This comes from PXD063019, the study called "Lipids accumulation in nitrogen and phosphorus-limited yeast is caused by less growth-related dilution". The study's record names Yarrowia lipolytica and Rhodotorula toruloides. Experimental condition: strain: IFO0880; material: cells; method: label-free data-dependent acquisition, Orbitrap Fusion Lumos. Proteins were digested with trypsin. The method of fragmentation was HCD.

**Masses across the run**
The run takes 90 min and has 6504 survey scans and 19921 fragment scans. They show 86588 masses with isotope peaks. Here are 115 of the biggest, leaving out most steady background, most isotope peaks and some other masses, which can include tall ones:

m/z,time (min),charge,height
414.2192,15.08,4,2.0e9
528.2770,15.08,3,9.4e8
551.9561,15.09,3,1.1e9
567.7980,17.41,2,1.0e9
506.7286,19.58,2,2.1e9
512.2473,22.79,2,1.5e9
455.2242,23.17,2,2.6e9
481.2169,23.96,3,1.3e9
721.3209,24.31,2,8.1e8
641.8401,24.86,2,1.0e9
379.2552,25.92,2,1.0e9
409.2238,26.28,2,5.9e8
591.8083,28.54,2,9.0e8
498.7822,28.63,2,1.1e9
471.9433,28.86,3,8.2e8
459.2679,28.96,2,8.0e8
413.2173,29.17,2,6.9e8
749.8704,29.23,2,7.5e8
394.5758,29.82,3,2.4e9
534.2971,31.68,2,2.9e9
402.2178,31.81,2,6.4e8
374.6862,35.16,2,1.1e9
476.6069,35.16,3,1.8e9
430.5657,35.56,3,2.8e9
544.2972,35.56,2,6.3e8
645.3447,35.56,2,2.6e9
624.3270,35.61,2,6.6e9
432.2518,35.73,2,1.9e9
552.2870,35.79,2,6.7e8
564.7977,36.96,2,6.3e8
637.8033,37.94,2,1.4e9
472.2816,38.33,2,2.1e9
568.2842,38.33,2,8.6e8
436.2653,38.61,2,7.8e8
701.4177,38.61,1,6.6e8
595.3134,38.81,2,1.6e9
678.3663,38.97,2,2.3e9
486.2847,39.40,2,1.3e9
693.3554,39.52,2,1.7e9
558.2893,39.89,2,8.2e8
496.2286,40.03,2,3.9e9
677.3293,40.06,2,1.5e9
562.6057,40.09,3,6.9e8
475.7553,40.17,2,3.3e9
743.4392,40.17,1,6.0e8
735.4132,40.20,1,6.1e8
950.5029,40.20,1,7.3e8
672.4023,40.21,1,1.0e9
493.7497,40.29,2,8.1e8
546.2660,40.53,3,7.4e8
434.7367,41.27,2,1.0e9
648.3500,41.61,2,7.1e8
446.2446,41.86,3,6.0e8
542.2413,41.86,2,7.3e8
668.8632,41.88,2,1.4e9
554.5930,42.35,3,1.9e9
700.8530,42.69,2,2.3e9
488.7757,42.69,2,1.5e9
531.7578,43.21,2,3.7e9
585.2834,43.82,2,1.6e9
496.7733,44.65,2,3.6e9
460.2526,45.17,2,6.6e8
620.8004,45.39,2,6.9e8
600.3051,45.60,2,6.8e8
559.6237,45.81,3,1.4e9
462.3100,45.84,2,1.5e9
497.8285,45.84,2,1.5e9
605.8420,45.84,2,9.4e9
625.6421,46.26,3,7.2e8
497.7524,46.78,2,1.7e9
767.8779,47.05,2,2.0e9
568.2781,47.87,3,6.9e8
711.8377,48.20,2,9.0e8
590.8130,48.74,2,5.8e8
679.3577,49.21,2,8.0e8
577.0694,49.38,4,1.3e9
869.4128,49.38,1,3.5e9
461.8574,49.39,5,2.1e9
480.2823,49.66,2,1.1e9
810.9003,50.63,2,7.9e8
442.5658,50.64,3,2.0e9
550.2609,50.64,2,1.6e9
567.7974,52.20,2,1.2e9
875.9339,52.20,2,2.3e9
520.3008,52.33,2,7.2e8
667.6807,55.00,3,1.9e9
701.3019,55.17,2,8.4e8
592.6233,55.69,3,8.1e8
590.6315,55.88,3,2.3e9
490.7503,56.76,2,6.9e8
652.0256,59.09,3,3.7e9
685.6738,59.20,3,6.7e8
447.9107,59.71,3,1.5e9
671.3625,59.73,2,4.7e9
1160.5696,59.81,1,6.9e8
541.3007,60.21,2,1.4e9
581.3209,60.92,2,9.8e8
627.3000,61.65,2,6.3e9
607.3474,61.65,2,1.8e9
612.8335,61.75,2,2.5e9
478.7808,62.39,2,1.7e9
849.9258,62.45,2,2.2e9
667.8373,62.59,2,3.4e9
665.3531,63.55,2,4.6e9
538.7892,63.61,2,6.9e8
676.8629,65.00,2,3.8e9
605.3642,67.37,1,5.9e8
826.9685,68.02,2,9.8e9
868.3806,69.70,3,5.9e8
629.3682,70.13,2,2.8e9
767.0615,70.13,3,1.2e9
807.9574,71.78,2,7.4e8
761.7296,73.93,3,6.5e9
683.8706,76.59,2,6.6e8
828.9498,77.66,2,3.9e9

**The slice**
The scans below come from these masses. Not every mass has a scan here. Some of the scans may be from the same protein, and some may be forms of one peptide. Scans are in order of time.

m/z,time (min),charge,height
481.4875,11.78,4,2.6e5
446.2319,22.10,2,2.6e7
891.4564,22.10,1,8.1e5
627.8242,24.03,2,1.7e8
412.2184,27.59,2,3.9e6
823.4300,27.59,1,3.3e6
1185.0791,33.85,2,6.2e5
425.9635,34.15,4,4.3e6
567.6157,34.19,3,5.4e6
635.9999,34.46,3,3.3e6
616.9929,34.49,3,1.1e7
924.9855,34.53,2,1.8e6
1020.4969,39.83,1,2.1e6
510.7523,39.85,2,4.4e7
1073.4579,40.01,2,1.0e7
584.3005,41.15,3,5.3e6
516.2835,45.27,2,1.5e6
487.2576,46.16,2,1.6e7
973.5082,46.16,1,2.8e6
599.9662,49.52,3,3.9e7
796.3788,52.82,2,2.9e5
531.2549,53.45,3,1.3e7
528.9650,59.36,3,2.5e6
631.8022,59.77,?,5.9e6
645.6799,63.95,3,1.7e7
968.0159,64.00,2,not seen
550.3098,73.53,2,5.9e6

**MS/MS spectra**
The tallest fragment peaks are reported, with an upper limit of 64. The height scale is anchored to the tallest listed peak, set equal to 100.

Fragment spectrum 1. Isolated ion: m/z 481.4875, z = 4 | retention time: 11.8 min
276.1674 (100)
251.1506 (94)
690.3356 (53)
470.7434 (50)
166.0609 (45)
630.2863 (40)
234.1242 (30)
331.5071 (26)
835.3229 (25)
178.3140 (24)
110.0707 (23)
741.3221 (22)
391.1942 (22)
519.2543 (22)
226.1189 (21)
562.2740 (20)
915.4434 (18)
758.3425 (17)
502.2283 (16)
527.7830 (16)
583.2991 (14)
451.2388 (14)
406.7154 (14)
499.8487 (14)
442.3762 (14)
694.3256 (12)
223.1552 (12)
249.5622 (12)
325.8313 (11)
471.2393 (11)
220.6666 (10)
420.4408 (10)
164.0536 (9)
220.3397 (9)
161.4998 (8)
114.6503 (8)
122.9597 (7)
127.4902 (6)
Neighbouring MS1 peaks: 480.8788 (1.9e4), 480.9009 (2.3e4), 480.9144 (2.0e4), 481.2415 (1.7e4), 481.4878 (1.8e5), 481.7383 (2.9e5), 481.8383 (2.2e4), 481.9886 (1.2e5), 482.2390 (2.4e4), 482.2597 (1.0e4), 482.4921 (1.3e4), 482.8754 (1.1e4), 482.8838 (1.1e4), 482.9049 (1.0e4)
Possible sequences: no reliable match

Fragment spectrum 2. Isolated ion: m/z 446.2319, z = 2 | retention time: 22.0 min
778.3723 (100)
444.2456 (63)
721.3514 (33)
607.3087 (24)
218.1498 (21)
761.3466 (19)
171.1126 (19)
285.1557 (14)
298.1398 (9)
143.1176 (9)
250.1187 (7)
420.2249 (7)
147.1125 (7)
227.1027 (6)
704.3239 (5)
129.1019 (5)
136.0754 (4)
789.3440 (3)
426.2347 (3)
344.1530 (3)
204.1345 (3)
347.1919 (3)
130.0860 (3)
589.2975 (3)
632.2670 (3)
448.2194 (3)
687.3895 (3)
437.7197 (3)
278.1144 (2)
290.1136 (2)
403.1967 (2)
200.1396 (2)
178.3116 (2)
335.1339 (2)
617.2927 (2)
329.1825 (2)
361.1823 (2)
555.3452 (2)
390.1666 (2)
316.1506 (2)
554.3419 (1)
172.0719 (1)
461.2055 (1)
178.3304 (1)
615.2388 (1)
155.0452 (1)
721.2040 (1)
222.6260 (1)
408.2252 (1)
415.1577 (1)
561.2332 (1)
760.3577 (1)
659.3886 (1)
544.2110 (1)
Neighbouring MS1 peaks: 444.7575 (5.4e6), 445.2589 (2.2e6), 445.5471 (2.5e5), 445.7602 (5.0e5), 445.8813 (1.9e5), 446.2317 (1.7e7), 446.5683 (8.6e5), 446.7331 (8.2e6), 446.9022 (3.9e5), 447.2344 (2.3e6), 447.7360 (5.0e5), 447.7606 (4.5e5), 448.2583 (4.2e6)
Possible sequences: {"LGNYPEAK": "firm, 99%"}
From: Mitochondrial fission 1 protein (AAT19DRAFT_12590, A0A2T0AGP8)
Matched peaks: 129.1019 y1-H2O | 130.0860 y1-NH3 | 136.0754 imm. Y | 143.1176 a2 | 147.1125 y1 | 171.1126 b2 | 172.0719 int(GN) | 200.1396 y2-H2O | 218.1498 y2 | 222.6260 y4^2 | 227.1027 int(PE) | 250.1187 int(NY-CO) | 278.1144 int(NY) | 285.1557 b3 | 298.1398 int(PEA) | 329.1825 y3-H2O | 335.1339 int(GNY) | 347.1919 y3 | 361.1823 y6^2 | 390.1666 int(YPE) | 420.2249 a4 | 426.2347 y4-H2O | 437.7197 precursor-NH3^2 | 444.2456 y4 | 448.2194 b4 | 461.2055 int(YPEA) | 589.2975 y5-H2O | 607.3087 y5 | 704.3239 y6-NH3 | 721.3514 y6 | 760.3577 y7-H2O | 761.3466 y7-NH3 | 778.3723 y7

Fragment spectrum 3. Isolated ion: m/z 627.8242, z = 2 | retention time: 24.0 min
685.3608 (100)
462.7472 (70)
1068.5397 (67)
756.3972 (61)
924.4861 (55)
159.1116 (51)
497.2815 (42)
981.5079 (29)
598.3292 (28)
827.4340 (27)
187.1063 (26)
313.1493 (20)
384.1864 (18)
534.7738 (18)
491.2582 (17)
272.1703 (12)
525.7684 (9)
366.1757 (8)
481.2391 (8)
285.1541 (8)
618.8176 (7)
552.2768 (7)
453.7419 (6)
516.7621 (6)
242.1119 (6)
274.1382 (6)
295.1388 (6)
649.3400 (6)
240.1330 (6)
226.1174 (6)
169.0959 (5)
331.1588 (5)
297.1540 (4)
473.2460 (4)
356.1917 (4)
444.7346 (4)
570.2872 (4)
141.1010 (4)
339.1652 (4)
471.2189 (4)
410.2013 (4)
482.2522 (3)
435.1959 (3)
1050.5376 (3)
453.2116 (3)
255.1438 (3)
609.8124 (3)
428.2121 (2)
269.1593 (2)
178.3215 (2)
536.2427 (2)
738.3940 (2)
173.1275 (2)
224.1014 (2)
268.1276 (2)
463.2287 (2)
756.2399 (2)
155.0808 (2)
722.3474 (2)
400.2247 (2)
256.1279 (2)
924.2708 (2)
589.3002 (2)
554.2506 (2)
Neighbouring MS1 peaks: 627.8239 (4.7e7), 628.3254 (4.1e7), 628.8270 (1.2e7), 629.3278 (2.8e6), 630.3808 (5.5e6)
Possible sequences: {"SVSGPAASTPQPR": "firm, 99%"}
From: General negative regulator of transcription subunit (AAT19DRAFT_15017, A0A2T0A9I1)
Matched peaks: 155.0808 int(GP) | 159.1116 a2 | 169.0959 b2-H2O | 187.1063 b2 | 224.1014 int(SGP-H2O) | 226.1174 int(PQ) | 240.1330 int(PAA) | 242.1119 int(SGP) | 255.1438 y2-NH3 | 256.1279 b3-H2O | 272.1703 y2 | 274.1382 b3 | 297.1540 int(GPAA) | 313.1493 b4-H2O | 331.1588 b4 | 400.2247 y3 | 410.2013 b5-H2O | 428.2121 b5 | 453.7419 y9-H2O^2 | 462.7472 y9^2 | 481.2391 b6-H2O | 482.2522 y10-H2O^2 | 491.2582 y10^2 | 497.2815 y4 | 525.7684 y11-H2O^2 | 534.7738 y11^2 | 552.2768 b7-H2O | 570.2872 b7 | 598.3292 y5 | 618.8176 precursor-H2O^2 | 685.3608 y6 | 738.3940 y7-H2O | 756.3972 y7 | 827.4340 y8 | 924.4861 y9 | 981.5079 y10 | 1050.5376 y11-H2O | 1068.5397 y11

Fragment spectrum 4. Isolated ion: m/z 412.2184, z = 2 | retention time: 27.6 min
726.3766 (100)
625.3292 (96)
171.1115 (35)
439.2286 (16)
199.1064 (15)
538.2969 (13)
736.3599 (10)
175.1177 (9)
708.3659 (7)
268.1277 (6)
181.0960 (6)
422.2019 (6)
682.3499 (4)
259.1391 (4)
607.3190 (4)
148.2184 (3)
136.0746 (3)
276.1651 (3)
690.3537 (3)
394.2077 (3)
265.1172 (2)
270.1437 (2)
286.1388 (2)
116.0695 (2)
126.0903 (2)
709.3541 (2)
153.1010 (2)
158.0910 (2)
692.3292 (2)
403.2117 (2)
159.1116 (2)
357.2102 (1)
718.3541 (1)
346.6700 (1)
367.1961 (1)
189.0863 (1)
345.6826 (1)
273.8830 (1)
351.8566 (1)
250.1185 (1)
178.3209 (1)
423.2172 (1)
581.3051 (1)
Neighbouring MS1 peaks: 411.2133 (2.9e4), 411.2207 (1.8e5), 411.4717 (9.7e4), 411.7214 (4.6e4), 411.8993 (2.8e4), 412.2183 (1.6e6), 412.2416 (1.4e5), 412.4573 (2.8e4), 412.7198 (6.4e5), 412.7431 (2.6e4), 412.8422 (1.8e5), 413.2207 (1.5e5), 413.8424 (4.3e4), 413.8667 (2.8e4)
Possible sequences: {"PTSVYTR": "firm, 99%"}
From: RHTO0S03e10880g1_1 (RHTO0S_03e10880g, A0A061AV16)
Matched peaks: 136.0746 imm. Y | 158.0910 y1-NH3 | 171.1115 a2 | 175.1177 y1 | 181.0960 b2-H2O | 189.0863 int(TS) | 199.1064 b2 | 259.1391 y2-NH3 | 265.1172 int(YT) | 268.1277 b3-H2O | 276.1651 y2 | 286.1388 b3 | 367.1961 b4-H2O | 403.2117 precursor-H2O^2 | 422.2019 y3-NH3 | 439.2286 y3 | 538.2969 y4 | 607.3190 y5-H2O | 625.3292 y5 | 708.3659 y6-H2O | 709.3541 y6-NH3 | 726.3766 y6

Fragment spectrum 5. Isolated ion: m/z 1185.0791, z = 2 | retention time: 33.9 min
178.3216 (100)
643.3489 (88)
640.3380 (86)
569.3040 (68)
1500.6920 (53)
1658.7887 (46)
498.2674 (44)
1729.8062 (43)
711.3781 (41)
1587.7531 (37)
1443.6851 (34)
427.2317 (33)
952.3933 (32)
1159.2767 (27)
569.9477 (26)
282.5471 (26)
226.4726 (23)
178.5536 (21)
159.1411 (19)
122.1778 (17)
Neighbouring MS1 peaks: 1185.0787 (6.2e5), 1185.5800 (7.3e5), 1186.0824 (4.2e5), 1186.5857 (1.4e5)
Possible sequences: {"AAAAAAAAAAASGGANGGSGAQTPTQAAR": "good, 90%"}
From: non-specific serine/threonine protein kinase (RHTO0S_07e09274g, A0A061B054)
Matched peaks: 427.2317 b6 | 498.2674 b7 | 569.3040 b8 | 640.3380 b9 | 643.3489 y6 | 711.3781 b10 | 1443.6851 y16 | 1500.6920 y17 | 1587.7531 y18 | 1658.7887 y19 | 1729.8062 y20

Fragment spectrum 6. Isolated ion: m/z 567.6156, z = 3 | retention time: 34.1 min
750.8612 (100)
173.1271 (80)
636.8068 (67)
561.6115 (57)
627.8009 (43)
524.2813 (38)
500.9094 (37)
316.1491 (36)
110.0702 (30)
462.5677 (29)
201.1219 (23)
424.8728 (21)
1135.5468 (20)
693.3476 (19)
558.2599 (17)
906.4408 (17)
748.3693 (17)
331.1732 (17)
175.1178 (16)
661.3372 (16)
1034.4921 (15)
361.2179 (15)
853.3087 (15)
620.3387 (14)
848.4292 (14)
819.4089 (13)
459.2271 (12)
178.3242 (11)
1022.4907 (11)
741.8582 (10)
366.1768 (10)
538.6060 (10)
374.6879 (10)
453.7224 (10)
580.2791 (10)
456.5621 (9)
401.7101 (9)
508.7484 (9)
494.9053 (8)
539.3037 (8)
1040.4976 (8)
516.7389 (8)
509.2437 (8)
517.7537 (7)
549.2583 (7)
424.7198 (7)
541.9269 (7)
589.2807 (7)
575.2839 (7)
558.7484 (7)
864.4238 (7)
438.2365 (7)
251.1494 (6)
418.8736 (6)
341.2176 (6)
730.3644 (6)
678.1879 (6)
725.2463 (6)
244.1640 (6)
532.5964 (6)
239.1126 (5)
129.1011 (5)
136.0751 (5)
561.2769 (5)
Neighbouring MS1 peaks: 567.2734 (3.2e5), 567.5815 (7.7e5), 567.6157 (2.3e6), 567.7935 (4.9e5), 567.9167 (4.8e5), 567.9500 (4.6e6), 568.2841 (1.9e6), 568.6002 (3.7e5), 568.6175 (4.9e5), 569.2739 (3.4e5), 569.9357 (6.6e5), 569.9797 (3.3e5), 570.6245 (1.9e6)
Possible sequences: {"SLDLHTQSASHYSVR": "firm, 99%"}
From: rRNA processing protein Enp2 (Rt10032_c09g3891, A0A511KK82)
Matched peaks: 110.0702 imm. H | 136.0751 imm. Y | 173.1271 a2 | 175.1178 y1 | 201.1219 b2 | 239.1126 int(HT) | 251.1494 int(LH) | 316.1491 b3 | 331.1732 y5^2 | 361.2179 y3 | 366.1768 y6-NH3^2 | 374.6879 y6^2 | 453.7224 y8^2 | 462.5677 y12^3 | 500.9094 y13^3 | 508.7484 y9-H2O^2 | 509.2437 y9-NH3^2 | 517.7537 y9^2 | 524.2813 y4 | 538.6060 y14^3 | 561.6115 precursor-H2O^3 | 580.2791 b11-H2O^2 | 589.2807 b11^2 | 627.8009 y11-H2O^2 | 636.8068 y11^2 | 661.3372 y5 | 693.3476 y12^2 | 730.3644 y6-H2O | 741.8582 y13-H2O^2 | 748.3693 y6 | 750.8612 y13^2 | 819.4089 y7 | 864.4238 b8-H2O | 906.4408 y8 | 1022.4907 b10-H2O | 1034.4921 y9 | 1040.4976 b10 | 1135.5468 y10

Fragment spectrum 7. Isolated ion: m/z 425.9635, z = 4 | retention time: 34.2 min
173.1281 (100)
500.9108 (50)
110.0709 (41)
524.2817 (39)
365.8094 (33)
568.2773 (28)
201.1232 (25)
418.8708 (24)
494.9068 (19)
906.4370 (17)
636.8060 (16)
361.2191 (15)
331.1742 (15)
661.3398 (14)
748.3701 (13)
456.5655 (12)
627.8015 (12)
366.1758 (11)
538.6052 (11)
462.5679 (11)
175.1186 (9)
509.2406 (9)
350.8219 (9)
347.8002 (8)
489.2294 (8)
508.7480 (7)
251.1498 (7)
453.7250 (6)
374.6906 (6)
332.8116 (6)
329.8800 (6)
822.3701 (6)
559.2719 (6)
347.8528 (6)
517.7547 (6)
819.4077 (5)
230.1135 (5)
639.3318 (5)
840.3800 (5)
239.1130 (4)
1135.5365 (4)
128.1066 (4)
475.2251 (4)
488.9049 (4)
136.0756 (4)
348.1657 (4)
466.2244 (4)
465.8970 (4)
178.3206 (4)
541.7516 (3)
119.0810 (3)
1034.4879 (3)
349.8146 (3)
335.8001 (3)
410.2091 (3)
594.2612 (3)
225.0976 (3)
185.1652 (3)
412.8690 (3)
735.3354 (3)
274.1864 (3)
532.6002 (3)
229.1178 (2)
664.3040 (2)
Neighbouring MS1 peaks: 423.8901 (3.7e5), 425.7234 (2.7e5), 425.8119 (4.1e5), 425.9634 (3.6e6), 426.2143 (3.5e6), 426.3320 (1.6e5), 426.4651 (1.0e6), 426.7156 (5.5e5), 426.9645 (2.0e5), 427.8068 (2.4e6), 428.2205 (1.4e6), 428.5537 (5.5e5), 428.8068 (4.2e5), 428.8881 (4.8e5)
Same neutral mass as scan 6, at another charge and at about the same time. The peaks in common include that scan's y8, y8^2, y9^2, y10, y11^2, y12^3, y13^3 and y14^3.
Possible sequences: {"SLDLHTQSASHYSVR": "firm, 99%"}
From: rRNA processing protein Enp2 (Rt10032_c09g3891, A0A511KK82)
Matched peaks: 110.0709 imm. H | 136.0756 imm. Y | 173.1281 a2 | 175.1186 y1 | 201.1232 b2 | 225.0976 int(SH) | 229.1178 int(LD) | 230.1135 int(TQ) | 239.1130 int(HT) | 251.1498 int(LH) | 274.1864 y2 | 331.1742 y5^2 | 361.2191 y3 | 366.1758 y6-NH3^2 | 374.6906 y6^2 | 410.2091 y7^2 | 453.7250 y8^2 | 462.5679 y12^3 | 500.9108 y13^3 | 508.7480 y9-H2O^2 | 509.2406 y9-NH3^2 | 517.7547 y9^2 | 524.2817 y4 | 538.6052 y14^3 | 559.2719 y10-H2O^2 | 568.2773 y10^2 | 627.8015 y11-H2O^2 | 636.8060 y11^2 | 661.3398 y5 | 748.3701 y6 | 819.4077 y7 | 906.4370 y8 | 1135.5365 y10

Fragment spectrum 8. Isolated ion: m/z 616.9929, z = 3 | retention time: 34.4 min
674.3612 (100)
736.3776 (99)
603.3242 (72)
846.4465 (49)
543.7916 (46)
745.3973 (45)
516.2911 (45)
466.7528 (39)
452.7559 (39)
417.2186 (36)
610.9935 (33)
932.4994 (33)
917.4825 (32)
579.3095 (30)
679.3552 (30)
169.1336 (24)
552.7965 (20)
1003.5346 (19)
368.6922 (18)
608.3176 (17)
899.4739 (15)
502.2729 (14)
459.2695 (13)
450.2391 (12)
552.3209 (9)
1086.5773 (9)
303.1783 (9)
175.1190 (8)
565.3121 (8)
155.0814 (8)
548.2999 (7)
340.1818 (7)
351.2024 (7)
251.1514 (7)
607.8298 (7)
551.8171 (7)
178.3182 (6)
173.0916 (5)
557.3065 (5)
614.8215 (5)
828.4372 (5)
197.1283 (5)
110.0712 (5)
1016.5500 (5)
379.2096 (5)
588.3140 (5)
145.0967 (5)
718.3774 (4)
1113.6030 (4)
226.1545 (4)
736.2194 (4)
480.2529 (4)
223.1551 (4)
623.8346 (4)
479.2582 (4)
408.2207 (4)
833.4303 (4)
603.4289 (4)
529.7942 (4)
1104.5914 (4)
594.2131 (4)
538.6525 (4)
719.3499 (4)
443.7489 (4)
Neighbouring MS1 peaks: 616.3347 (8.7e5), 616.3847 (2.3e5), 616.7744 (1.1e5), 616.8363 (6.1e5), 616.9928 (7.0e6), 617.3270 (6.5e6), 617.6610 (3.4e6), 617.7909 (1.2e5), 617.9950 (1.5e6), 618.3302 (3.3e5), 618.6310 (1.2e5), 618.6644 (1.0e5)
Possible sequences: {"HLQTQAGPVATAASGGVGAR": "firm, 99%"}
From: FGENESH: predicted gene_1.669 protein (FGENESH: predicted gene_1.669, A0A0K3C7L3)
Matched peaks: 110.0712 imm. H | 145.0967 int(AT-CO) | 155.0814 int(GP) | 169.1336 int(PV-CO) | 173.0916 int(AT) | 175.1190 y1 | 197.1283 int(PV) | 223.1551 a2 | 251.1514 b2 | 303.1783 y3 | 340.1818 b6^2 | 368.6922 b7^2 | 379.2096 b3 | 417.2186 b8^2 | 450.2391 y11-H2O^2 | 459.2695 y5 | 466.7528 b9^2 | 502.2729 b10^2 | 516.2911 y6 | 543.7916 b11-H2O^2 | 548.2999 y13-H2O^2 | 552.7965 b11^2 | 557.3065 y13^2 | 579.3095 b12-H2O^2 | 588.3140 b12^2 | 603.3242 y7 | 608.3176 b5 | 610.9935 precursor-H2O^3 | 614.8215 b13-H2O^2 | 623.8346 b13^2 | 674.3612 y8 | 679.3552 b6 | 719.3499 b7-NH3 | 736.3776 b7 | 745.3973 y9 | 828.4372 y10-H2O | 833.4303 b8 | 846.4465 y10 | 899.4739 y11-H2O | 917.4825 y11 | 932.4994 b9 | 1003.5346 b10 | 1016.5500 y12 | 1086.5773 b11-H2O | 1104.5914 b11 | 1113.6030 y13

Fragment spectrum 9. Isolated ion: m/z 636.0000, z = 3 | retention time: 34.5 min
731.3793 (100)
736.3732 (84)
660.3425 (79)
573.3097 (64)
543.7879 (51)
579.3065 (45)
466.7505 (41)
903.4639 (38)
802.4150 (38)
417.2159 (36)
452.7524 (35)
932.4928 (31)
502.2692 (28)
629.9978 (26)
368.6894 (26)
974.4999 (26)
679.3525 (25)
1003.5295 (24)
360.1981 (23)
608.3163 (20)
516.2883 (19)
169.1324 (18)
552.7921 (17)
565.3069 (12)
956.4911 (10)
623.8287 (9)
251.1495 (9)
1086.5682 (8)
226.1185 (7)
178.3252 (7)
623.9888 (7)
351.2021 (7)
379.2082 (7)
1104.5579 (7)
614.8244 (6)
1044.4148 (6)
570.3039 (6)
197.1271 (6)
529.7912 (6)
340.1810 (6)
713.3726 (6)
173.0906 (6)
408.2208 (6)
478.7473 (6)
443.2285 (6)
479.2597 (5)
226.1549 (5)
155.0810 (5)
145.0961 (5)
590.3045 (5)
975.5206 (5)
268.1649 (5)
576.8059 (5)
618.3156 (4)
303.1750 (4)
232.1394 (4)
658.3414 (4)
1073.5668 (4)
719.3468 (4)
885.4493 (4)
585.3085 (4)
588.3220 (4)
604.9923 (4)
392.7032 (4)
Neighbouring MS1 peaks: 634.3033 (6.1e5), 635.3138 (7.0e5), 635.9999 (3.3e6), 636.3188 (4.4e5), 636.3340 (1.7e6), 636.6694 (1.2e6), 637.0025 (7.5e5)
Against scan 8, this peptide measures about 57.02 Da heavier. Recurring here: that scan's b7^2, b8^2, b9, b9^2, b10, b10^2, b11^2 and b13^2. Moved by the same mass: scan 8's y1 to 232.1394 (y2 here), y3 to 360.1981 (y4 here), y5 to 516.2883 (y6 here), y6 to 573.3097 (y7 here), y7 to 660.3425 (y8 here).
Possible sequences: {"HLQTQAGPVATAASGGVGARG": "firm, 99%"}
From: FGENESH: predicted gene_1.669 protein (FGENESH: predicted gene_1.669, A0A0K3C7L3)
Matched peaks: 145.0961 int(AT-CO) | 155.0810 int(GP) | 169.1324 int(PV-CO) | 173.0906 int(AT) | 197.1271 int(PV) | 226.1185 int(AGP) | 232.1394 y2 | 251.1495 b2 | 268.1649 int(PVA) | 303.1750 y3 | 340.1810 b6^2 | 360.1981 y4 | 368.6894 b7^2 | 379.2082 b3 | 392.7032 y10-H2O^2 | 417.2159 b8^2 | 443.2285 y11-H2O^2 | 466.7505 b9^2 | 478.7473 y12-H2O^2 | 502.2692 b10^2 | 516.2883 y6 | 543.7879 b11-H2O^2 | 552.7921 b11^2 | 573.3097 y7 | 576.8059 y14-H2O^2 | 579.3065 b12-H2O^2 | 590.3045 b5-H2O | 608.3163 b5 | 614.8244 b13-H2O^2 | 623.8287 b13^2 | 629.9978 precursor-H2O^3 | 658.3414 b14-H2O^2 | 660.3425 y8 | 679.3525 b6 | 713.3726 y9-H2O | 719.3468 b7-NH3 | 731.3793 y9 | 736.3732 b7 | 802.4150 y10 | 885.4493 y11-H2O | 903.4639 y11 | 932.4928 b9 | 956.4911 y12-H2O | 974.4999 y12 | 1003.5295 b10 | 1073.5668 y13 | 1086.5682 b11-H2O

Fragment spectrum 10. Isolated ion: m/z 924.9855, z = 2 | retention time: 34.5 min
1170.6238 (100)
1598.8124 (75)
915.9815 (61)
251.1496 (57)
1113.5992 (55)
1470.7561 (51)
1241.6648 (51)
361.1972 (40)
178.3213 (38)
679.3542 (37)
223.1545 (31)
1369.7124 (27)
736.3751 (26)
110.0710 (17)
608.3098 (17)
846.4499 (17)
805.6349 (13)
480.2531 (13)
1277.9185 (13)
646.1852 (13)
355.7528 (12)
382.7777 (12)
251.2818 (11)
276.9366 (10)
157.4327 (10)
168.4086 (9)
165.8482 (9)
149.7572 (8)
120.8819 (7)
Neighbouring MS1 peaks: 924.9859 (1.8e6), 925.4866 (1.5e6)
The same neutral mass as scan 8, at another charge and at about the same time. Recurring here: scan 8's b2, b5, b6, b7, y10 and y13.
Possible sequences: {"HLQTQAGPVATAASGGVGAR": "good, 90%"}
From: FGENESH: predicted gene_1.669 protein (FGENESH: predicted gene_1.669, A0A0K3C7L3)
Matched peaks: 110.0710 imm. H | 223.1545 a2 | 251.1496 b2 | 361.1972 b3-H2O | 480.2531 b4 | 608.3098 b5 | 679.3542 b6 | 736.3751 b7 | 846.4499 y10 | 915.9815 precursor-H2O^2 | 1113.5992 y13 | 1170.6238 y14 | 1241.6648 y15 | 1369.7124 y16 | 1470.7561 y17 | 1598.8124 y18

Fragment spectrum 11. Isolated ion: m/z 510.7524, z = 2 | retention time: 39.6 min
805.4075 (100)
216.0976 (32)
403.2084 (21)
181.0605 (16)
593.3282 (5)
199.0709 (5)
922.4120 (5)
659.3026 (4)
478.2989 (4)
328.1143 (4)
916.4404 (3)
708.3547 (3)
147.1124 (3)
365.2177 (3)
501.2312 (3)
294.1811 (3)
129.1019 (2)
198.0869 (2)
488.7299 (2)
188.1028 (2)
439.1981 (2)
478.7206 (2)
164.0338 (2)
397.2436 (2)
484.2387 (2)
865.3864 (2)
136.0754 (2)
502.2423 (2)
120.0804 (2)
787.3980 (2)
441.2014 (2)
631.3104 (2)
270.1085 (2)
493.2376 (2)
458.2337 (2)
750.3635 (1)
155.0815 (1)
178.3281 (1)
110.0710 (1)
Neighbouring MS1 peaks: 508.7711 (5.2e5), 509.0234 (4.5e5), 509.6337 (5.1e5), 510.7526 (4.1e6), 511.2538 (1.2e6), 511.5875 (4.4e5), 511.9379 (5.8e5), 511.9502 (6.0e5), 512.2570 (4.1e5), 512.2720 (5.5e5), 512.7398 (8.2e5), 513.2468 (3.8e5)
Possible sequences: {"SQPDDLAFK": "firm, 99%"}
From: SH3 domain-containing protein (AAT19DRAFT_11225, A0A2S9ZXI8)
Matched peaks: 120.0804 imm. F | 129.1019 y1-H2O | 147.1124 y1 | 188.1028 a2 | 198.0869 b2-H2O | 199.0709 b2-NH3 | 216.0976 b2 | 294.1811 y2 | 328.1143 int(PDD) | 365.2177 y3 | 403.2084 y7^2 | 458.2337 y8-H2O^2 | 478.2989 y4 | 502.2423 precursor-NH3^2 | 593.3282 y5 | 659.3026 int(PDDLAF) | 708.3547 y6 | 787.3980 y7-H2O | 805.4075 y7 | 916.4404 y8-NH3

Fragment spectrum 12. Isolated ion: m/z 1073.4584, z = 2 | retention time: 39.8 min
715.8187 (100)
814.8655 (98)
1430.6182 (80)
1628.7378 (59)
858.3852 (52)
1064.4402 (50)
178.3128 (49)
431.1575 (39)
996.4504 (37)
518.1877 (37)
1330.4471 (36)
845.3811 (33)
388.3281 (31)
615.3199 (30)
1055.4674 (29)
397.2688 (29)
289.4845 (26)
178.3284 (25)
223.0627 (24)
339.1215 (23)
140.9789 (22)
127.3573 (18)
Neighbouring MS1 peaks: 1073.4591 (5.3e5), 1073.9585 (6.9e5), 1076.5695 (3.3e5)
Possible sequences: {"(+42.01)-MEQSPTPSSYEHDASGQPR": "good, 90%"}
From: RHTO0S03e10880g1_1 (RHTO0S_03e10880g, A0A061AV16)
Matched peaks: 431.1575 b3 | 518.1877 b4 | 615.3199 y6 | 715.8187 y13^2 | 814.8655 y15^2 | 858.3852 y16^2 | 996.4504 y9 | 1064.4402 precursor-H2O^2 | 1430.6182 y13 | 1628.7378 y15

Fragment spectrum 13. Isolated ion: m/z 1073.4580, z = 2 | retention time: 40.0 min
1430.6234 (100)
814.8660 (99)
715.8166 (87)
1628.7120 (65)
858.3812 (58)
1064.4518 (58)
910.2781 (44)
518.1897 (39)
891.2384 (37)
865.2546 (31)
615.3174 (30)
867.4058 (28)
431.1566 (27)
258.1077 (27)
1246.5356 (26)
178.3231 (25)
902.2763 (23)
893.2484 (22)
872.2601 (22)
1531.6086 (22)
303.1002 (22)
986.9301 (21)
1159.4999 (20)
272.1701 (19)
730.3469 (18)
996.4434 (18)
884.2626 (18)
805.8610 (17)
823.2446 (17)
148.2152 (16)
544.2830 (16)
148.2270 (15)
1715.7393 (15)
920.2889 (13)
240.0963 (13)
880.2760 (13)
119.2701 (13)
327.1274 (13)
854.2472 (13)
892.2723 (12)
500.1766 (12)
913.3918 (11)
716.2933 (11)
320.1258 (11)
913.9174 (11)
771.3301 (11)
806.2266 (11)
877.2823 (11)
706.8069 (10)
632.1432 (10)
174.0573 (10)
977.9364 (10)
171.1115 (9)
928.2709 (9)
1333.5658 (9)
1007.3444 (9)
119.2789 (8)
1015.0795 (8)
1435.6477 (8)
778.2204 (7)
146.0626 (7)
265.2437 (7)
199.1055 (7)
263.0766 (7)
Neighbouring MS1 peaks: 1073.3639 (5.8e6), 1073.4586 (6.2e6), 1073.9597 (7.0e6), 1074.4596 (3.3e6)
The same precursor as scan 12 and at about the same time. The peaks in common include scan 12's b4, y6, y9, y13, y13^2, y15, y15^2 and y16^2.
Possible sequences: {"(+42.01)-MEQSPTPSSYEHDASGQPR": "firm, 99%"}
From: RHTO0S03e10880g1_1 (RHTO0S_03e10880g, A0A061AV16)
Matched peaks: 146.0626 a1 | 171.1115 int(PT-CO) | 174.0573 b1 | 199.1055 int(PT) | 240.0963 int(EQ-H2O) | 258.1077 int(EQ) | 272.1701 y2 | 303.1002 b2 | 431.1566 b3 | 500.1766 b4-H2O | 518.1897 b4 | 544.2830 y5 | 615.3174 y6 | 706.8069 y13-H2O^2 | 715.8166 y13^2 | 716.2933 b6 | 730.3469 y7 | 805.8610 y15-H2O^2 | 814.8660 y15^2 | 858.3812 y16^2 | 867.4058 y8 | 913.3918 y17-H2O^2 | 977.9364 y18-H2O^2 | 986.9301 y18^2 | 996.4434 y9 | 1064.4518 precursor-H2O^2 | 1159.4999 y10 | 1246.5356 y11 | 1333.5658 y12 | 1430.6234 y13 | 1531.6086 b13 | 1628.7120 y15 | 1715.7393 y16

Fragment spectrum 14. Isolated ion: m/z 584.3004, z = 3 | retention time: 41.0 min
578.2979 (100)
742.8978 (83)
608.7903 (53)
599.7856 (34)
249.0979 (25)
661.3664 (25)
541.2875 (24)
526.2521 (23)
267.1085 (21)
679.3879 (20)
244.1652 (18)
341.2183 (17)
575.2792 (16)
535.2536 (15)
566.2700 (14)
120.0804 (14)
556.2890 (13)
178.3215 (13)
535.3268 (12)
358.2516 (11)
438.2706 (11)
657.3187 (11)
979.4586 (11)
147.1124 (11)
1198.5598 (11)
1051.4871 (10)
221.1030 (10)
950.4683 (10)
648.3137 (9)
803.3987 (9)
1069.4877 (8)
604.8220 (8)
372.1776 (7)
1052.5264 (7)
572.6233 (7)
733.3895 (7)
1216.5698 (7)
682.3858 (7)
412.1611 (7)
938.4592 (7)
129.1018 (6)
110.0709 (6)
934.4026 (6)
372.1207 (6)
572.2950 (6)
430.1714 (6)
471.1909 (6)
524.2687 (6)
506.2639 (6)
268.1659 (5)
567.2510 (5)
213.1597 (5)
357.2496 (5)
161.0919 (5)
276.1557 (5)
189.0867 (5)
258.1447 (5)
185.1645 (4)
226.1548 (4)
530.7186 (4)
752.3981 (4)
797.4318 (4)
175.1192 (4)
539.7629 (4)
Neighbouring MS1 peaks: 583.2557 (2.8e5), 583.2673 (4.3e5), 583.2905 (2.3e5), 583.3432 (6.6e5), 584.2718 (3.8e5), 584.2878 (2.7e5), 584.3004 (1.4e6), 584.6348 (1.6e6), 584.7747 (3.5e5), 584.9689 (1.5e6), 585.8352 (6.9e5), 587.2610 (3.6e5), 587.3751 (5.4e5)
Possible sequences: {"EHYLRPASDFPPPPK": "firm, 99%"}
From: Ribosomal RNA-processing protein 44 (FGENESH: predicted gene_3.156, A0A0K3C816)
Matched peaks: 110.0709 imm. H | 120.0804 imm. F | 129.1018 y1-H2O | 147.1124 y1 | 226.1548 y2-H2O | 244.1652 y2 | 249.0979 b2-H2O | 267.1085 b2 | 268.1659 y5^2 | 341.2183 y3 | 412.1611 b3-H2O | 430.1714 b3 | 438.2706 y4 | 526.2521 b9-H2O^2 | 535.2536 b9^2 | 535.3268 y5 | 541.2875 y14^3 | 578.2979 precursor-H2O^3 | 599.7856 b10-H2O^2 | 604.8220 y11^2 | 608.7903 b10^2 | 648.3137 b11-H2O^2 | 657.3187 b11^2 | 661.3664 y12^2 | 682.3858 y6 | 742.8978 y13^2 | 938.4592 y9-NH3 | 1051.4871 b9-H2O | 1052.5264 y10 | 1198.5598 b10-H2O | 1216.5698 b10

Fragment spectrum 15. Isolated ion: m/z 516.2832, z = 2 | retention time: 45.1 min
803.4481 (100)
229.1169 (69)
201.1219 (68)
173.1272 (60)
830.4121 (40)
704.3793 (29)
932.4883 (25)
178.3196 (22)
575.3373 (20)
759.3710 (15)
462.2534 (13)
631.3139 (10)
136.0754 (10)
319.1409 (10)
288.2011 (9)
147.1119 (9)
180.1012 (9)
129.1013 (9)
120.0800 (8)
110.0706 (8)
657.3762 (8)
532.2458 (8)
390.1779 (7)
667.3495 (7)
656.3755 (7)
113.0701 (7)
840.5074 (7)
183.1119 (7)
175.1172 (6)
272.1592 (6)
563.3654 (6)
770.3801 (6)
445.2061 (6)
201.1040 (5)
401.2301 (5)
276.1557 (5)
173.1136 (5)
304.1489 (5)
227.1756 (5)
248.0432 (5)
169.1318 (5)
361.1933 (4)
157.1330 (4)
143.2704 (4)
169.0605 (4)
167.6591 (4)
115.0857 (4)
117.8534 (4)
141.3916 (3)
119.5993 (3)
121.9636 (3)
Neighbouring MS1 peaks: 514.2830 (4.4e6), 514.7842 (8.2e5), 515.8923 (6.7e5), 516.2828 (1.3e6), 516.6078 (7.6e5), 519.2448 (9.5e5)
Possible sequences: {"VEVEISVEK": "firm, 99%"}
From: Ribosomal RNA-processing protein 44 (FGENESH: predicted gene_3.156, A0A0K3C816)
Matched peaks: 129.1013 y1-H2O | 147.1119 y1 | 201.1219 a2 | 229.1169 b2 | 276.1557 y2 | 462.2534 y4 | 575.3373 y5 | 704.3793 y6 | 803.4481 y7 | 932.4883 y8

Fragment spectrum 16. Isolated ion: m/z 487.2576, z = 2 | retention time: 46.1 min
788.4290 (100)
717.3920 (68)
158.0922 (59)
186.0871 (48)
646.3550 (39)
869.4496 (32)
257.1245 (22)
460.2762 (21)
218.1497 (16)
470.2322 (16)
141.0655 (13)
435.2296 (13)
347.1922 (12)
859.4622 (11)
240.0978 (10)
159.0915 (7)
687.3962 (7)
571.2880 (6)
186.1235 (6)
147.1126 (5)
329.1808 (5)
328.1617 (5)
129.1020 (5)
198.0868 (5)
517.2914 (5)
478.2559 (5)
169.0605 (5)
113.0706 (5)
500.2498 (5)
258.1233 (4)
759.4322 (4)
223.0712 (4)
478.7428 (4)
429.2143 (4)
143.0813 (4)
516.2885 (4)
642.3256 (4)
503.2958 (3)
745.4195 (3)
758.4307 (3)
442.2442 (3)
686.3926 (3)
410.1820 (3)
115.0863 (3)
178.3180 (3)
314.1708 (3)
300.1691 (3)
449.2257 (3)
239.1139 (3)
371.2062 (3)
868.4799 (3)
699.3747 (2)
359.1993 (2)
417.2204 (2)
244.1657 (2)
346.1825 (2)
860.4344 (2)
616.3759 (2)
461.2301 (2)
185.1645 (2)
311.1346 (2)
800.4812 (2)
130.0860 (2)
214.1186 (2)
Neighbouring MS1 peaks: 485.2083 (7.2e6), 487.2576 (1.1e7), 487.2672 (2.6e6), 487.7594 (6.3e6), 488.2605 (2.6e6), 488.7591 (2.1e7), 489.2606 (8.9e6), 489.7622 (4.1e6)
Possible sequences: {"NAAAWLEAK": "firm, 99%"}
From: rRNA processing protein Enp2 (Rt10032_c09g3891, A0A511KK82)
Matched peaks: 115.0863 int(AA-CO) | 129.1020 y1-H2O | 130.0860 y1-NH3 | 143.0813 int(AA) | 147.1126 y1 | 158.0922 a2 | 159.0915 imm. W | 169.0605 b2-NH3 | 186.0871 b2 | 214.1186 int(AAA) | 218.1497 y2 | 239.1139 b3-H2O | 240.0978 b3-NH3 | 257.1245 b3 | 258.1233 int(AW) | 300.1691 int(WL) | 311.1346 b4-NH3 | 314.1708 int(LEA) | 328.1617 b4 | 329.1808 y3-H2O | 347.1922 y3 | 359.1993 y6^2 | 371.2062 int(AWL) | 429.2143 int(WLE) | 442.2442 int(AAWL) | 460.2762 y4 | 478.2559 precursor-H2O^2 | 478.7428 precursor-NH3^2 | 500.2498 int(AWLE) | 646.3550 y5 | 699.3747 y6-H2O | 717.3920 y6 | 788.4290 y7 | 859.4622 y8

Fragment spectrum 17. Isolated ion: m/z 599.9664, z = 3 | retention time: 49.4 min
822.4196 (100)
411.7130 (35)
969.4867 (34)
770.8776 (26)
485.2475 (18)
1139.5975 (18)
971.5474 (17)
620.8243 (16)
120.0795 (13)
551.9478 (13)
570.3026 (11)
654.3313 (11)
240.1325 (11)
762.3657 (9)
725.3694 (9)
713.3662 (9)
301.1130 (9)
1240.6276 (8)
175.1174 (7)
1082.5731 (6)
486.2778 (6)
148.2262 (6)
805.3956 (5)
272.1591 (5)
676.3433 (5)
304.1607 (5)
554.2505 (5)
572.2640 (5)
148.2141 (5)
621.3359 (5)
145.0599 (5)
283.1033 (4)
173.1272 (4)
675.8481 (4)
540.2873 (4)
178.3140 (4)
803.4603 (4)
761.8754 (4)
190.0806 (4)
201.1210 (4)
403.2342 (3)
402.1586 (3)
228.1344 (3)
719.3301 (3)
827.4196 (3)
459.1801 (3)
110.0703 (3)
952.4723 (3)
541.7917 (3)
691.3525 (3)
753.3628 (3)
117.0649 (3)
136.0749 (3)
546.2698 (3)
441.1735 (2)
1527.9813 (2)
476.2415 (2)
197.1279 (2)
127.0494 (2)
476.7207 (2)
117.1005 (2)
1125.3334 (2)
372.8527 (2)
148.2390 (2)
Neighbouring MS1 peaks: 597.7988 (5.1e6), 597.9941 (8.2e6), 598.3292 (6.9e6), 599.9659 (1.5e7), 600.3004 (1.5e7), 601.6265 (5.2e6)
Possible sequences: {"GSLN(+0.98)GQTGLFPANHVER": "good, 90%"}
From: SH3 domain-containing protein (AAT19DRAFT_11225, A0A2S9ZXI8)
Matched peaks: 110.0703 imm. H | 117.0649 a2 | 120.0795 imm. F | 127.0494 b2-H2O | 145.0599 b2 | 173.1272 int(SL-CO) | 175.1174 y1 | 201.1210 int(SL) | 240.1325 b3-H2O | 272.1591 int(TGL) | 301.1130 int(N(+0.98)GQ) | 304.1607 y2 | 402.1586 int(N(+0.98)GQT) | 403.2342 y3 | 411.7130 y7^2 | 476.2415 y8-H2O^2 | 485.2475 y8^2 | 540.2873 y4 | 541.7917 y9^2 | 551.9478 y15^3 | 570.3026 y10^2 | 620.8243 y11^2 | 654.3313 y5 | 675.8481 y12-H2O^2 | 676.3433 y12-NH3^2 | 713.3662 y13^2 | 725.3694 y6 | 761.8754 y14-H2O^2 | 762.3657 y14-NH3^2 | 770.8776 y14^2 | 805.3956 y7-NH3 | 822.4196 y7 | 827.4196 y15^2 | 952.4723 y8-NH3 | 969.4867 y8 | 1082.5731 y9 | 1139.5975 y10 | 1240.6276 y11

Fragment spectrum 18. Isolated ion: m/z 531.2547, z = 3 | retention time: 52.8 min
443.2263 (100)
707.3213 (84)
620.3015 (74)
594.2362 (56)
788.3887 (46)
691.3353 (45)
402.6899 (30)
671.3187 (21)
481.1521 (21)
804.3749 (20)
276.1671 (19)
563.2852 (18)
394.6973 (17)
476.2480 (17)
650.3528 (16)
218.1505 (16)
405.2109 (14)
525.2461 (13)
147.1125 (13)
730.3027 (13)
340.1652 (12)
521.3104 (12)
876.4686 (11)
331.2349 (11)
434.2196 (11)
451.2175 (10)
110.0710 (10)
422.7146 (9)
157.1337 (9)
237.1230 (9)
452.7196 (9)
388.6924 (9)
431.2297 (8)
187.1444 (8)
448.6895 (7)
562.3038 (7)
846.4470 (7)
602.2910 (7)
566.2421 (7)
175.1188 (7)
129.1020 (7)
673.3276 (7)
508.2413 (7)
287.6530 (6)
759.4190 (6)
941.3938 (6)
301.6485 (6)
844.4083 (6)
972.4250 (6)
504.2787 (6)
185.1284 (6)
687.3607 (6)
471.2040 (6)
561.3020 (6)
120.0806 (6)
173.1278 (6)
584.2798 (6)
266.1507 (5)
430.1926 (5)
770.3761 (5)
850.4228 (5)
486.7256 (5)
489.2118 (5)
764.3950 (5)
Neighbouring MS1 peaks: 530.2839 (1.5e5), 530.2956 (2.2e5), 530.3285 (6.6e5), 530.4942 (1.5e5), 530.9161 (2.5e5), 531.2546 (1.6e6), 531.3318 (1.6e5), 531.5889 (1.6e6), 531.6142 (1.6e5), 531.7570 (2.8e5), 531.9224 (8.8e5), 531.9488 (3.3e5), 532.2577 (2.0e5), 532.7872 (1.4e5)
Possible sequences: {"DC(+125.05)HLIPPAGSAETR": "firm, 99%"}
From: isopentenyl-diphosphate Delta-isomerase (AAT19DRAFT_16203, A0A2T0A644)
Matched peaks: 110.0710 imm. H | 175.1188 y1 | 266.1507 int(PPA) | 276.1671 y2 | 301.6485 y6-H2O^2 | 394.6973 y8^2 | 402.6899 b6^2 | 405.2109 y3 | 434.2196 y9-H2O^2 | 443.2263 y9^2 | 451.2175 b7^2 | 476.2480 y4 | 481.1521 b3 | 563.2852 y5 | 566.2421 a4 | 594.2362 b4 | 602.2910 y6-H2O | 620.3015 y6 | 673.3276 y7-H2O | 691.3353 y7 | 707.3213 b5 | 770.3761 y8-H2O | 788.3887 y8 | 804.3749 b6

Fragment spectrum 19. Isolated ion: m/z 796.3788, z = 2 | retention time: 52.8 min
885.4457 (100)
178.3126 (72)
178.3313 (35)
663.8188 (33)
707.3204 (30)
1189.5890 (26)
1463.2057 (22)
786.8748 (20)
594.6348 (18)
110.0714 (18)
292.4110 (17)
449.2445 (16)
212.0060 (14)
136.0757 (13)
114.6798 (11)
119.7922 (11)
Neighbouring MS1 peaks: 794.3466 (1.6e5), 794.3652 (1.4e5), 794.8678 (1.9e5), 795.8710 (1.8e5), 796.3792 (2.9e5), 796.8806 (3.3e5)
Possible sequences: {"DC(+125.05)HLIPPAGSAETR": "tentative, 60%"}
From: isopentenyl-diphosphate Delta-isomerase (AAT19DRAFT_16203, A0A2T0A644), if the peptide is right
Matched peaks: 110.0714 imm. H | 707.3204 b5 | 885.4457 y9

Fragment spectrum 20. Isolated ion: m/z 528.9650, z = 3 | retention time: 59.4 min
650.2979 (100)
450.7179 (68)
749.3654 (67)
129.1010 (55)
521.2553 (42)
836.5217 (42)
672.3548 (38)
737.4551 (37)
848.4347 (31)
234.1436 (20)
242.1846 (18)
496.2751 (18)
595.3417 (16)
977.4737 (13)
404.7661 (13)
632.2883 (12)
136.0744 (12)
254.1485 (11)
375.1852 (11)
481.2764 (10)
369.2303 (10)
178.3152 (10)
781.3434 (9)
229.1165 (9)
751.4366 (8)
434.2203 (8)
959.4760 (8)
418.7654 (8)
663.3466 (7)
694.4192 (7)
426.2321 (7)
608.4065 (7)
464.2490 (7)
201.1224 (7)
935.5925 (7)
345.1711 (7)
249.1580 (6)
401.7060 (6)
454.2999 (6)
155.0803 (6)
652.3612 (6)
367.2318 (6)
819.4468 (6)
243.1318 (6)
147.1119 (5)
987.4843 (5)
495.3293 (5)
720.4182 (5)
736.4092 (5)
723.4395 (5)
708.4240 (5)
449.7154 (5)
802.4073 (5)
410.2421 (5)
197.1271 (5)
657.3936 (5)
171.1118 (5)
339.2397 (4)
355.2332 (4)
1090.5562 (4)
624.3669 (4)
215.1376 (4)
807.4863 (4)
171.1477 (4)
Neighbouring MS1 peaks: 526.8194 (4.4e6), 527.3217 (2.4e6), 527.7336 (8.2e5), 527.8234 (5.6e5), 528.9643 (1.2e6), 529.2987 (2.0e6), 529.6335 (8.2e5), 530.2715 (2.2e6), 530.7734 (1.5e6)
Possible sequences: no confident match

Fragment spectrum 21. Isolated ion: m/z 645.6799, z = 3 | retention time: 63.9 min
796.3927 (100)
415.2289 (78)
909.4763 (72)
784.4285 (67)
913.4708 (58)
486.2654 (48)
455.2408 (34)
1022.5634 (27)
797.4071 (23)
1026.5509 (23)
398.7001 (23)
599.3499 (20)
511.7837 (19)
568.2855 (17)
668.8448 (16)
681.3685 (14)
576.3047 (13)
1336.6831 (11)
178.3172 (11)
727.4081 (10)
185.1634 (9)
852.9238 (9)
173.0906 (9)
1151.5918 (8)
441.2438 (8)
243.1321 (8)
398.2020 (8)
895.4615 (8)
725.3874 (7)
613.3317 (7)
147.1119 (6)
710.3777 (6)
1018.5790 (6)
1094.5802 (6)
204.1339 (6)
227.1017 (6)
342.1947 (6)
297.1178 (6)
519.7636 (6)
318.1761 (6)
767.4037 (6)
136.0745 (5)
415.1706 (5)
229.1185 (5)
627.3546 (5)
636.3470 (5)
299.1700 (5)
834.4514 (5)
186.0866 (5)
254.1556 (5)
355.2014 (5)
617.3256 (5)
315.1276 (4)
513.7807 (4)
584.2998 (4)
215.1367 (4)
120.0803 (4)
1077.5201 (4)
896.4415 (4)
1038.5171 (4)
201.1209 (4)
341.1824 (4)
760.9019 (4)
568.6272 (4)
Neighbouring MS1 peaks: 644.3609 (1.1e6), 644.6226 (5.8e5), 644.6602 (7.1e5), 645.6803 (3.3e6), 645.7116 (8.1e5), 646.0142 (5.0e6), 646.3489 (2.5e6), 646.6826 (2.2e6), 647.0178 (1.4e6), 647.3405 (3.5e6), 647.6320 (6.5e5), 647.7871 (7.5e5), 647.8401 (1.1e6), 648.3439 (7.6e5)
Possible sequences: {"GRGAPEIDILEGQIAPNGK": "firm, 99%"}
From: RHTO0S03e10880g1_1 (RHTO0S_03e10880g, A0A061AV16)
Matched peaks: 147.1119 y1 | 186.0866 int(GQ) | 201.1209 int(ID-CO) | 204.1339 y2 | 215.1367 int(EI-CO) | 227.1017 int(PE) | 229.1185 int(ID) | 243.1321 int(EI) | 297.1178 int(EGQ-H2O) | 299.1700 int(GQI) | 315.1276 int(EGQ) | 318.1761 y3 | 398.2020 y4-NH3 | 398.7001 b8^2 | 415.2289 y4 | 455.2408 b9^2 | 486.2654 y5 | 511.7837 b10^2 | 513.7807 y10^2 | 568.2855 b6 | 576.3047 b11^2 | 599.3499 y6 | 668.8448 b13^2 | 681.3685 b7 | 710.3777 y7-NH3 | 725.3874 b14^2 | 727.4081 y7 | 760.9019 b15^2 | 767.4037 y8-NH3 | 784.4285 y8 | 796.3927 b8 | 895.4615 y9-H2O | 896.4415 y9-NH3 | 909.4763 b9 | 913.4708 y9 | 1022.5634 b10 | 1026.5509 y10 | 1151.5918 b11 | 1336.6831 b13

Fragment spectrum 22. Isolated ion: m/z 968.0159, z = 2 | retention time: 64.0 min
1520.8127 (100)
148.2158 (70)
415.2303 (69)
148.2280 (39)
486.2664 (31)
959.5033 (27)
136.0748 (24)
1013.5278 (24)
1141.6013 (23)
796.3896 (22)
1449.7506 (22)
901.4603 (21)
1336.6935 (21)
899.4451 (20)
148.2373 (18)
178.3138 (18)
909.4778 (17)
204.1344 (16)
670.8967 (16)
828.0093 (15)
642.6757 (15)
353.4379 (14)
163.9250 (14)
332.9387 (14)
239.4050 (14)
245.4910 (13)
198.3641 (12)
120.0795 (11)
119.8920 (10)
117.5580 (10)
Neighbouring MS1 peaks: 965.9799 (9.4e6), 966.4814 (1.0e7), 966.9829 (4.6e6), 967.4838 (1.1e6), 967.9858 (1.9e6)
Same neutral mass as scan 21, at another charge and at about the same time. Recurring here: scan 21's b8, b9, b13, y2, y4 and y5.
Possible sequences: {"GRGAPEIDILEGQIAPNGK": "good, 90%"}
From: RHTO0S03e10880g1_1 (RHTO0S_03e10880g, A0A061AV16)
Matched peaks: 204.1344 y2 | 415.2303 y4 | 486.2664 y5 | 796.3896 b8 | 909.4778 b9 | 959.5033 precursor-NH3^2 | 1336.6935 b13 | 1449.7506 b14 | 1520.8127 b15

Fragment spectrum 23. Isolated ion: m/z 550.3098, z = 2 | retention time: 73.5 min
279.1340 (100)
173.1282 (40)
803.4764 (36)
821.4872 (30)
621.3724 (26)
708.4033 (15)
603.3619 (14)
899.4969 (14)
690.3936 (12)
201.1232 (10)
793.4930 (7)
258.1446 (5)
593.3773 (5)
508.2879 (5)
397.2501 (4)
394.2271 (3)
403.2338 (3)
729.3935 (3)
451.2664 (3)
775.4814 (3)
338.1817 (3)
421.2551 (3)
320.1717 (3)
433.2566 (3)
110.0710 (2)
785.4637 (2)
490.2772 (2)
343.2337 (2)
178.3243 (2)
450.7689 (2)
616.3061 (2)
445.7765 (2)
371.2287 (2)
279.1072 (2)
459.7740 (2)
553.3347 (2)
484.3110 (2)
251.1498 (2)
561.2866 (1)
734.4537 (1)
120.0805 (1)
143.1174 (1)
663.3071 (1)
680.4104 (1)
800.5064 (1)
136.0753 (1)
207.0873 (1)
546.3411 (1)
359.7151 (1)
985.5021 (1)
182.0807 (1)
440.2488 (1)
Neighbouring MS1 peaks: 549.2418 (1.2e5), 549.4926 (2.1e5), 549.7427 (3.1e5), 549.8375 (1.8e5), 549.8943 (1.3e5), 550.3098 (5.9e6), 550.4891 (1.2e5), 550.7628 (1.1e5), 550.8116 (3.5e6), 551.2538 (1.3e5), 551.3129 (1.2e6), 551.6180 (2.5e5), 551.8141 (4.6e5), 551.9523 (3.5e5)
Possible sequences: {"SLGILHSIPY": "firm, 99%"}
From: BY PROTMAP: gi|472588583|gb|EMS26055.1| phosphopantothenate-cysteine ligase [Rhodosporidium toruloides NP11] gi|647396372|emb|CDR38498.1| RHTO0S03e10176g1_1 [Rhodosporidium toruloides] (FGENESH: predicted gene_1.451, A0A0K3C7W7)
Matched peaks: 110.0710 imm. H | 136.0753 imm. Y | 173.1282 a2 | 182.0807 y1 | 201.1232 b2 | 251.1498 int(LH) | 258.1446 b3 | 279.1340 y2 | 320.1717 int(LHS-H2O) | 338.1817 int(LHS) | 343.2337 a4 | 371.2287 b4 | 421.2551 int(GILH) | 450.7689 b9-H2O^2 | 451.2664 int(ILHS) | 459.7740 b9^2 | 484.3110 b5 | 593.3773 a6 | 603.3619 b6-H2O | 616.3061 y5 | 621.3724 b6 | 680.4104 a7 | 690.3936 b7-H2O | 708.4033 b7 | 729.3935 y6 | 793.4930 a8 | 803.4764 b8-H2O | 821.4872 b8 | 899.4969 y8

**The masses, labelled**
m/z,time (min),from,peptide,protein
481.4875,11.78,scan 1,not assigned,-
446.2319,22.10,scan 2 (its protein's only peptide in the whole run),LGNYPEAK,Mitochondrial fission 1 protein (A0A2T0AGP8) (rests on one peptide)
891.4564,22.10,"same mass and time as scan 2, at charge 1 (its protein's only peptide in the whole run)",LGNYPEAK,Mitochondrial fission 1 protein (A0A2T0AGP8) (rests on one peptide)
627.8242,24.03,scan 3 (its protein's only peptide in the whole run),SVSGPAASTPQPR,General negative regulator of transcription subunit (A0A2T0A9I1) (rests on one peptide)
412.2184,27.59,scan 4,PTSVYTR,RHTO0S03e10880g1_1 (A0A061AV16)
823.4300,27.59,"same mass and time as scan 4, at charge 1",PTSVYTR,RHTO0S03e10880g1_1 (A0A061AV16)
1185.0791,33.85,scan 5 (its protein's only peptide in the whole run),AAAAAAAAAAASGGANGGSGAQTPTQAAR,non-specific serine/threonine protein kinase (A0A061B054) (rests on one peptide)
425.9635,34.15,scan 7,SLDLHTQSASHYSVR,rRNA processing protein Enp2 (A0A511KK82)
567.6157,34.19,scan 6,SLDLHTQSASHYSVR,rRNA processing protein Enp2 (A0A511KK82)
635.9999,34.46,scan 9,HLQTQAGPVATAASGGVGARG,FGENESH: predicted gene_1.669 protein (A0A0K3C7L3)
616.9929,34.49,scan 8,HLQTQAGPVATAASGGVGAR,FGENESH: predicted gene_1.669 protein (A0A0K3C7L3)
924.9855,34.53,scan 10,HLQTQAGPVATAASGGVGAR,FGENESH: predicted gene_1.669 protein (A0A0K3C7L3)
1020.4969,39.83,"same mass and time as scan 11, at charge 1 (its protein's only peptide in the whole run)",SQPDDLAFK,SH3 domain-containing protein (A0A2S9ZXI8) (rests on one peptide)
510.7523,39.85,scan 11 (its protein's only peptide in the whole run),SQPDDLAFK,SH3 domain-containing protein (A0A2S9ZXI8) (rests on one peptide)
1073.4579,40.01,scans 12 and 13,(+42.01)-MEQSPTPSSYEHDASGQPR,RHTO0S03e10880g1_1 (A0A061AV16)
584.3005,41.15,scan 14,EHYLRPASDFPPPPK,Ribosomal RNA-processing protein 44 (A0A0K3C816)
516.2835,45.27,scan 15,VEVEISVEK,Ribosomal RNA-processing protein 44 (A0A0K3C816)
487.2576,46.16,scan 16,NAAAWLEAK,rRNA processing protein Enp2 (A0A511KK82)
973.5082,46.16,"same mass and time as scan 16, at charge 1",NAAAWLEAK,rRNA processing protein Enp2 (A0A511KK82)
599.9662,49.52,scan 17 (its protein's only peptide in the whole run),GSLN(+0.98)GQTGLFPANHVER,SH3 domain-containing protein (A0A2S9ZXI8) (rests on one peptide)
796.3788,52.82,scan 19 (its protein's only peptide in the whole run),DC(+125.05)HLIPPAGSAETR (uncertain),"isopentenyl-diphosphate Delta-isomerase (A0A2T0A644), if the peptide is right (rests on one peptide)"
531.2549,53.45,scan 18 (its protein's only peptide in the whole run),DC(+125.05)HLIPPAGSAETR,isopentenyl-diphosphate Delta-isomerase (A0A2T0A644) (rests on one peptide)
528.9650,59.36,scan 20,not assigned,-
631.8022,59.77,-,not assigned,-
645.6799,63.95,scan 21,GRGAPEIDILEGQIAPNGK,RHTO0S03e10880g1_1 (A0A061AV16)
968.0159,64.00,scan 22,GRGAPEIDILEGQIAPNGK,RHTO0S03e10880g1_1 (A0A061AV16)
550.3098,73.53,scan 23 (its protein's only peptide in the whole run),SLGILHSIPY,BY PROTMAP: gi|472588583|gb|EMS26055.1| phosphopantothenate-cysteine ligase [Rhodosporidium toruloides NP11] gi|647396372|emb|CDR38498.1| RHTO0S03e10176g1_1 [Rhodosporidium toruloides] (A0A0K3C7W7) (rests on one peptide)

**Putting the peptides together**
- Scans 4, 12, 13, 21 and 22: 3 peptides of RHTO0S03e10880g1_1 (RHTO0S_03e10880g, A0A061AV16). These scans cover residues 1-19, 265-271 and 466-484 of its 675 residues.
- Scans 6, 7 and 16: 2 peptides of rRNA processing protein Enp2 (Rt10032_c09g3891, A0A511KK82). These scans cover residues 26-34 and 131-145 of its 840 residues.
- Scans 8, 9 and 10: 2 peptides of FGENESH: predicted gene_1.669 protein (FGENESH: predicted gene_1.669, A0A0K3C7L3). These scans cover residues 320-340 of its 340 residues.
- Scans 11 and 17: 2 peptides of SH3 domain-containing protein (AAT19DRAFT_11225, A0A2S9ZXI8). These scans cover residues 92-100 and 118-134 of its 253 residues.
- Scans 14 and 15: 2 peptides of Ribosomal RNA-processing protein 44 (FGENESH: predicted gene_3.156, A0A0K3C816). These scans cover residues 44-58 and 990-998 of its 1020 residues.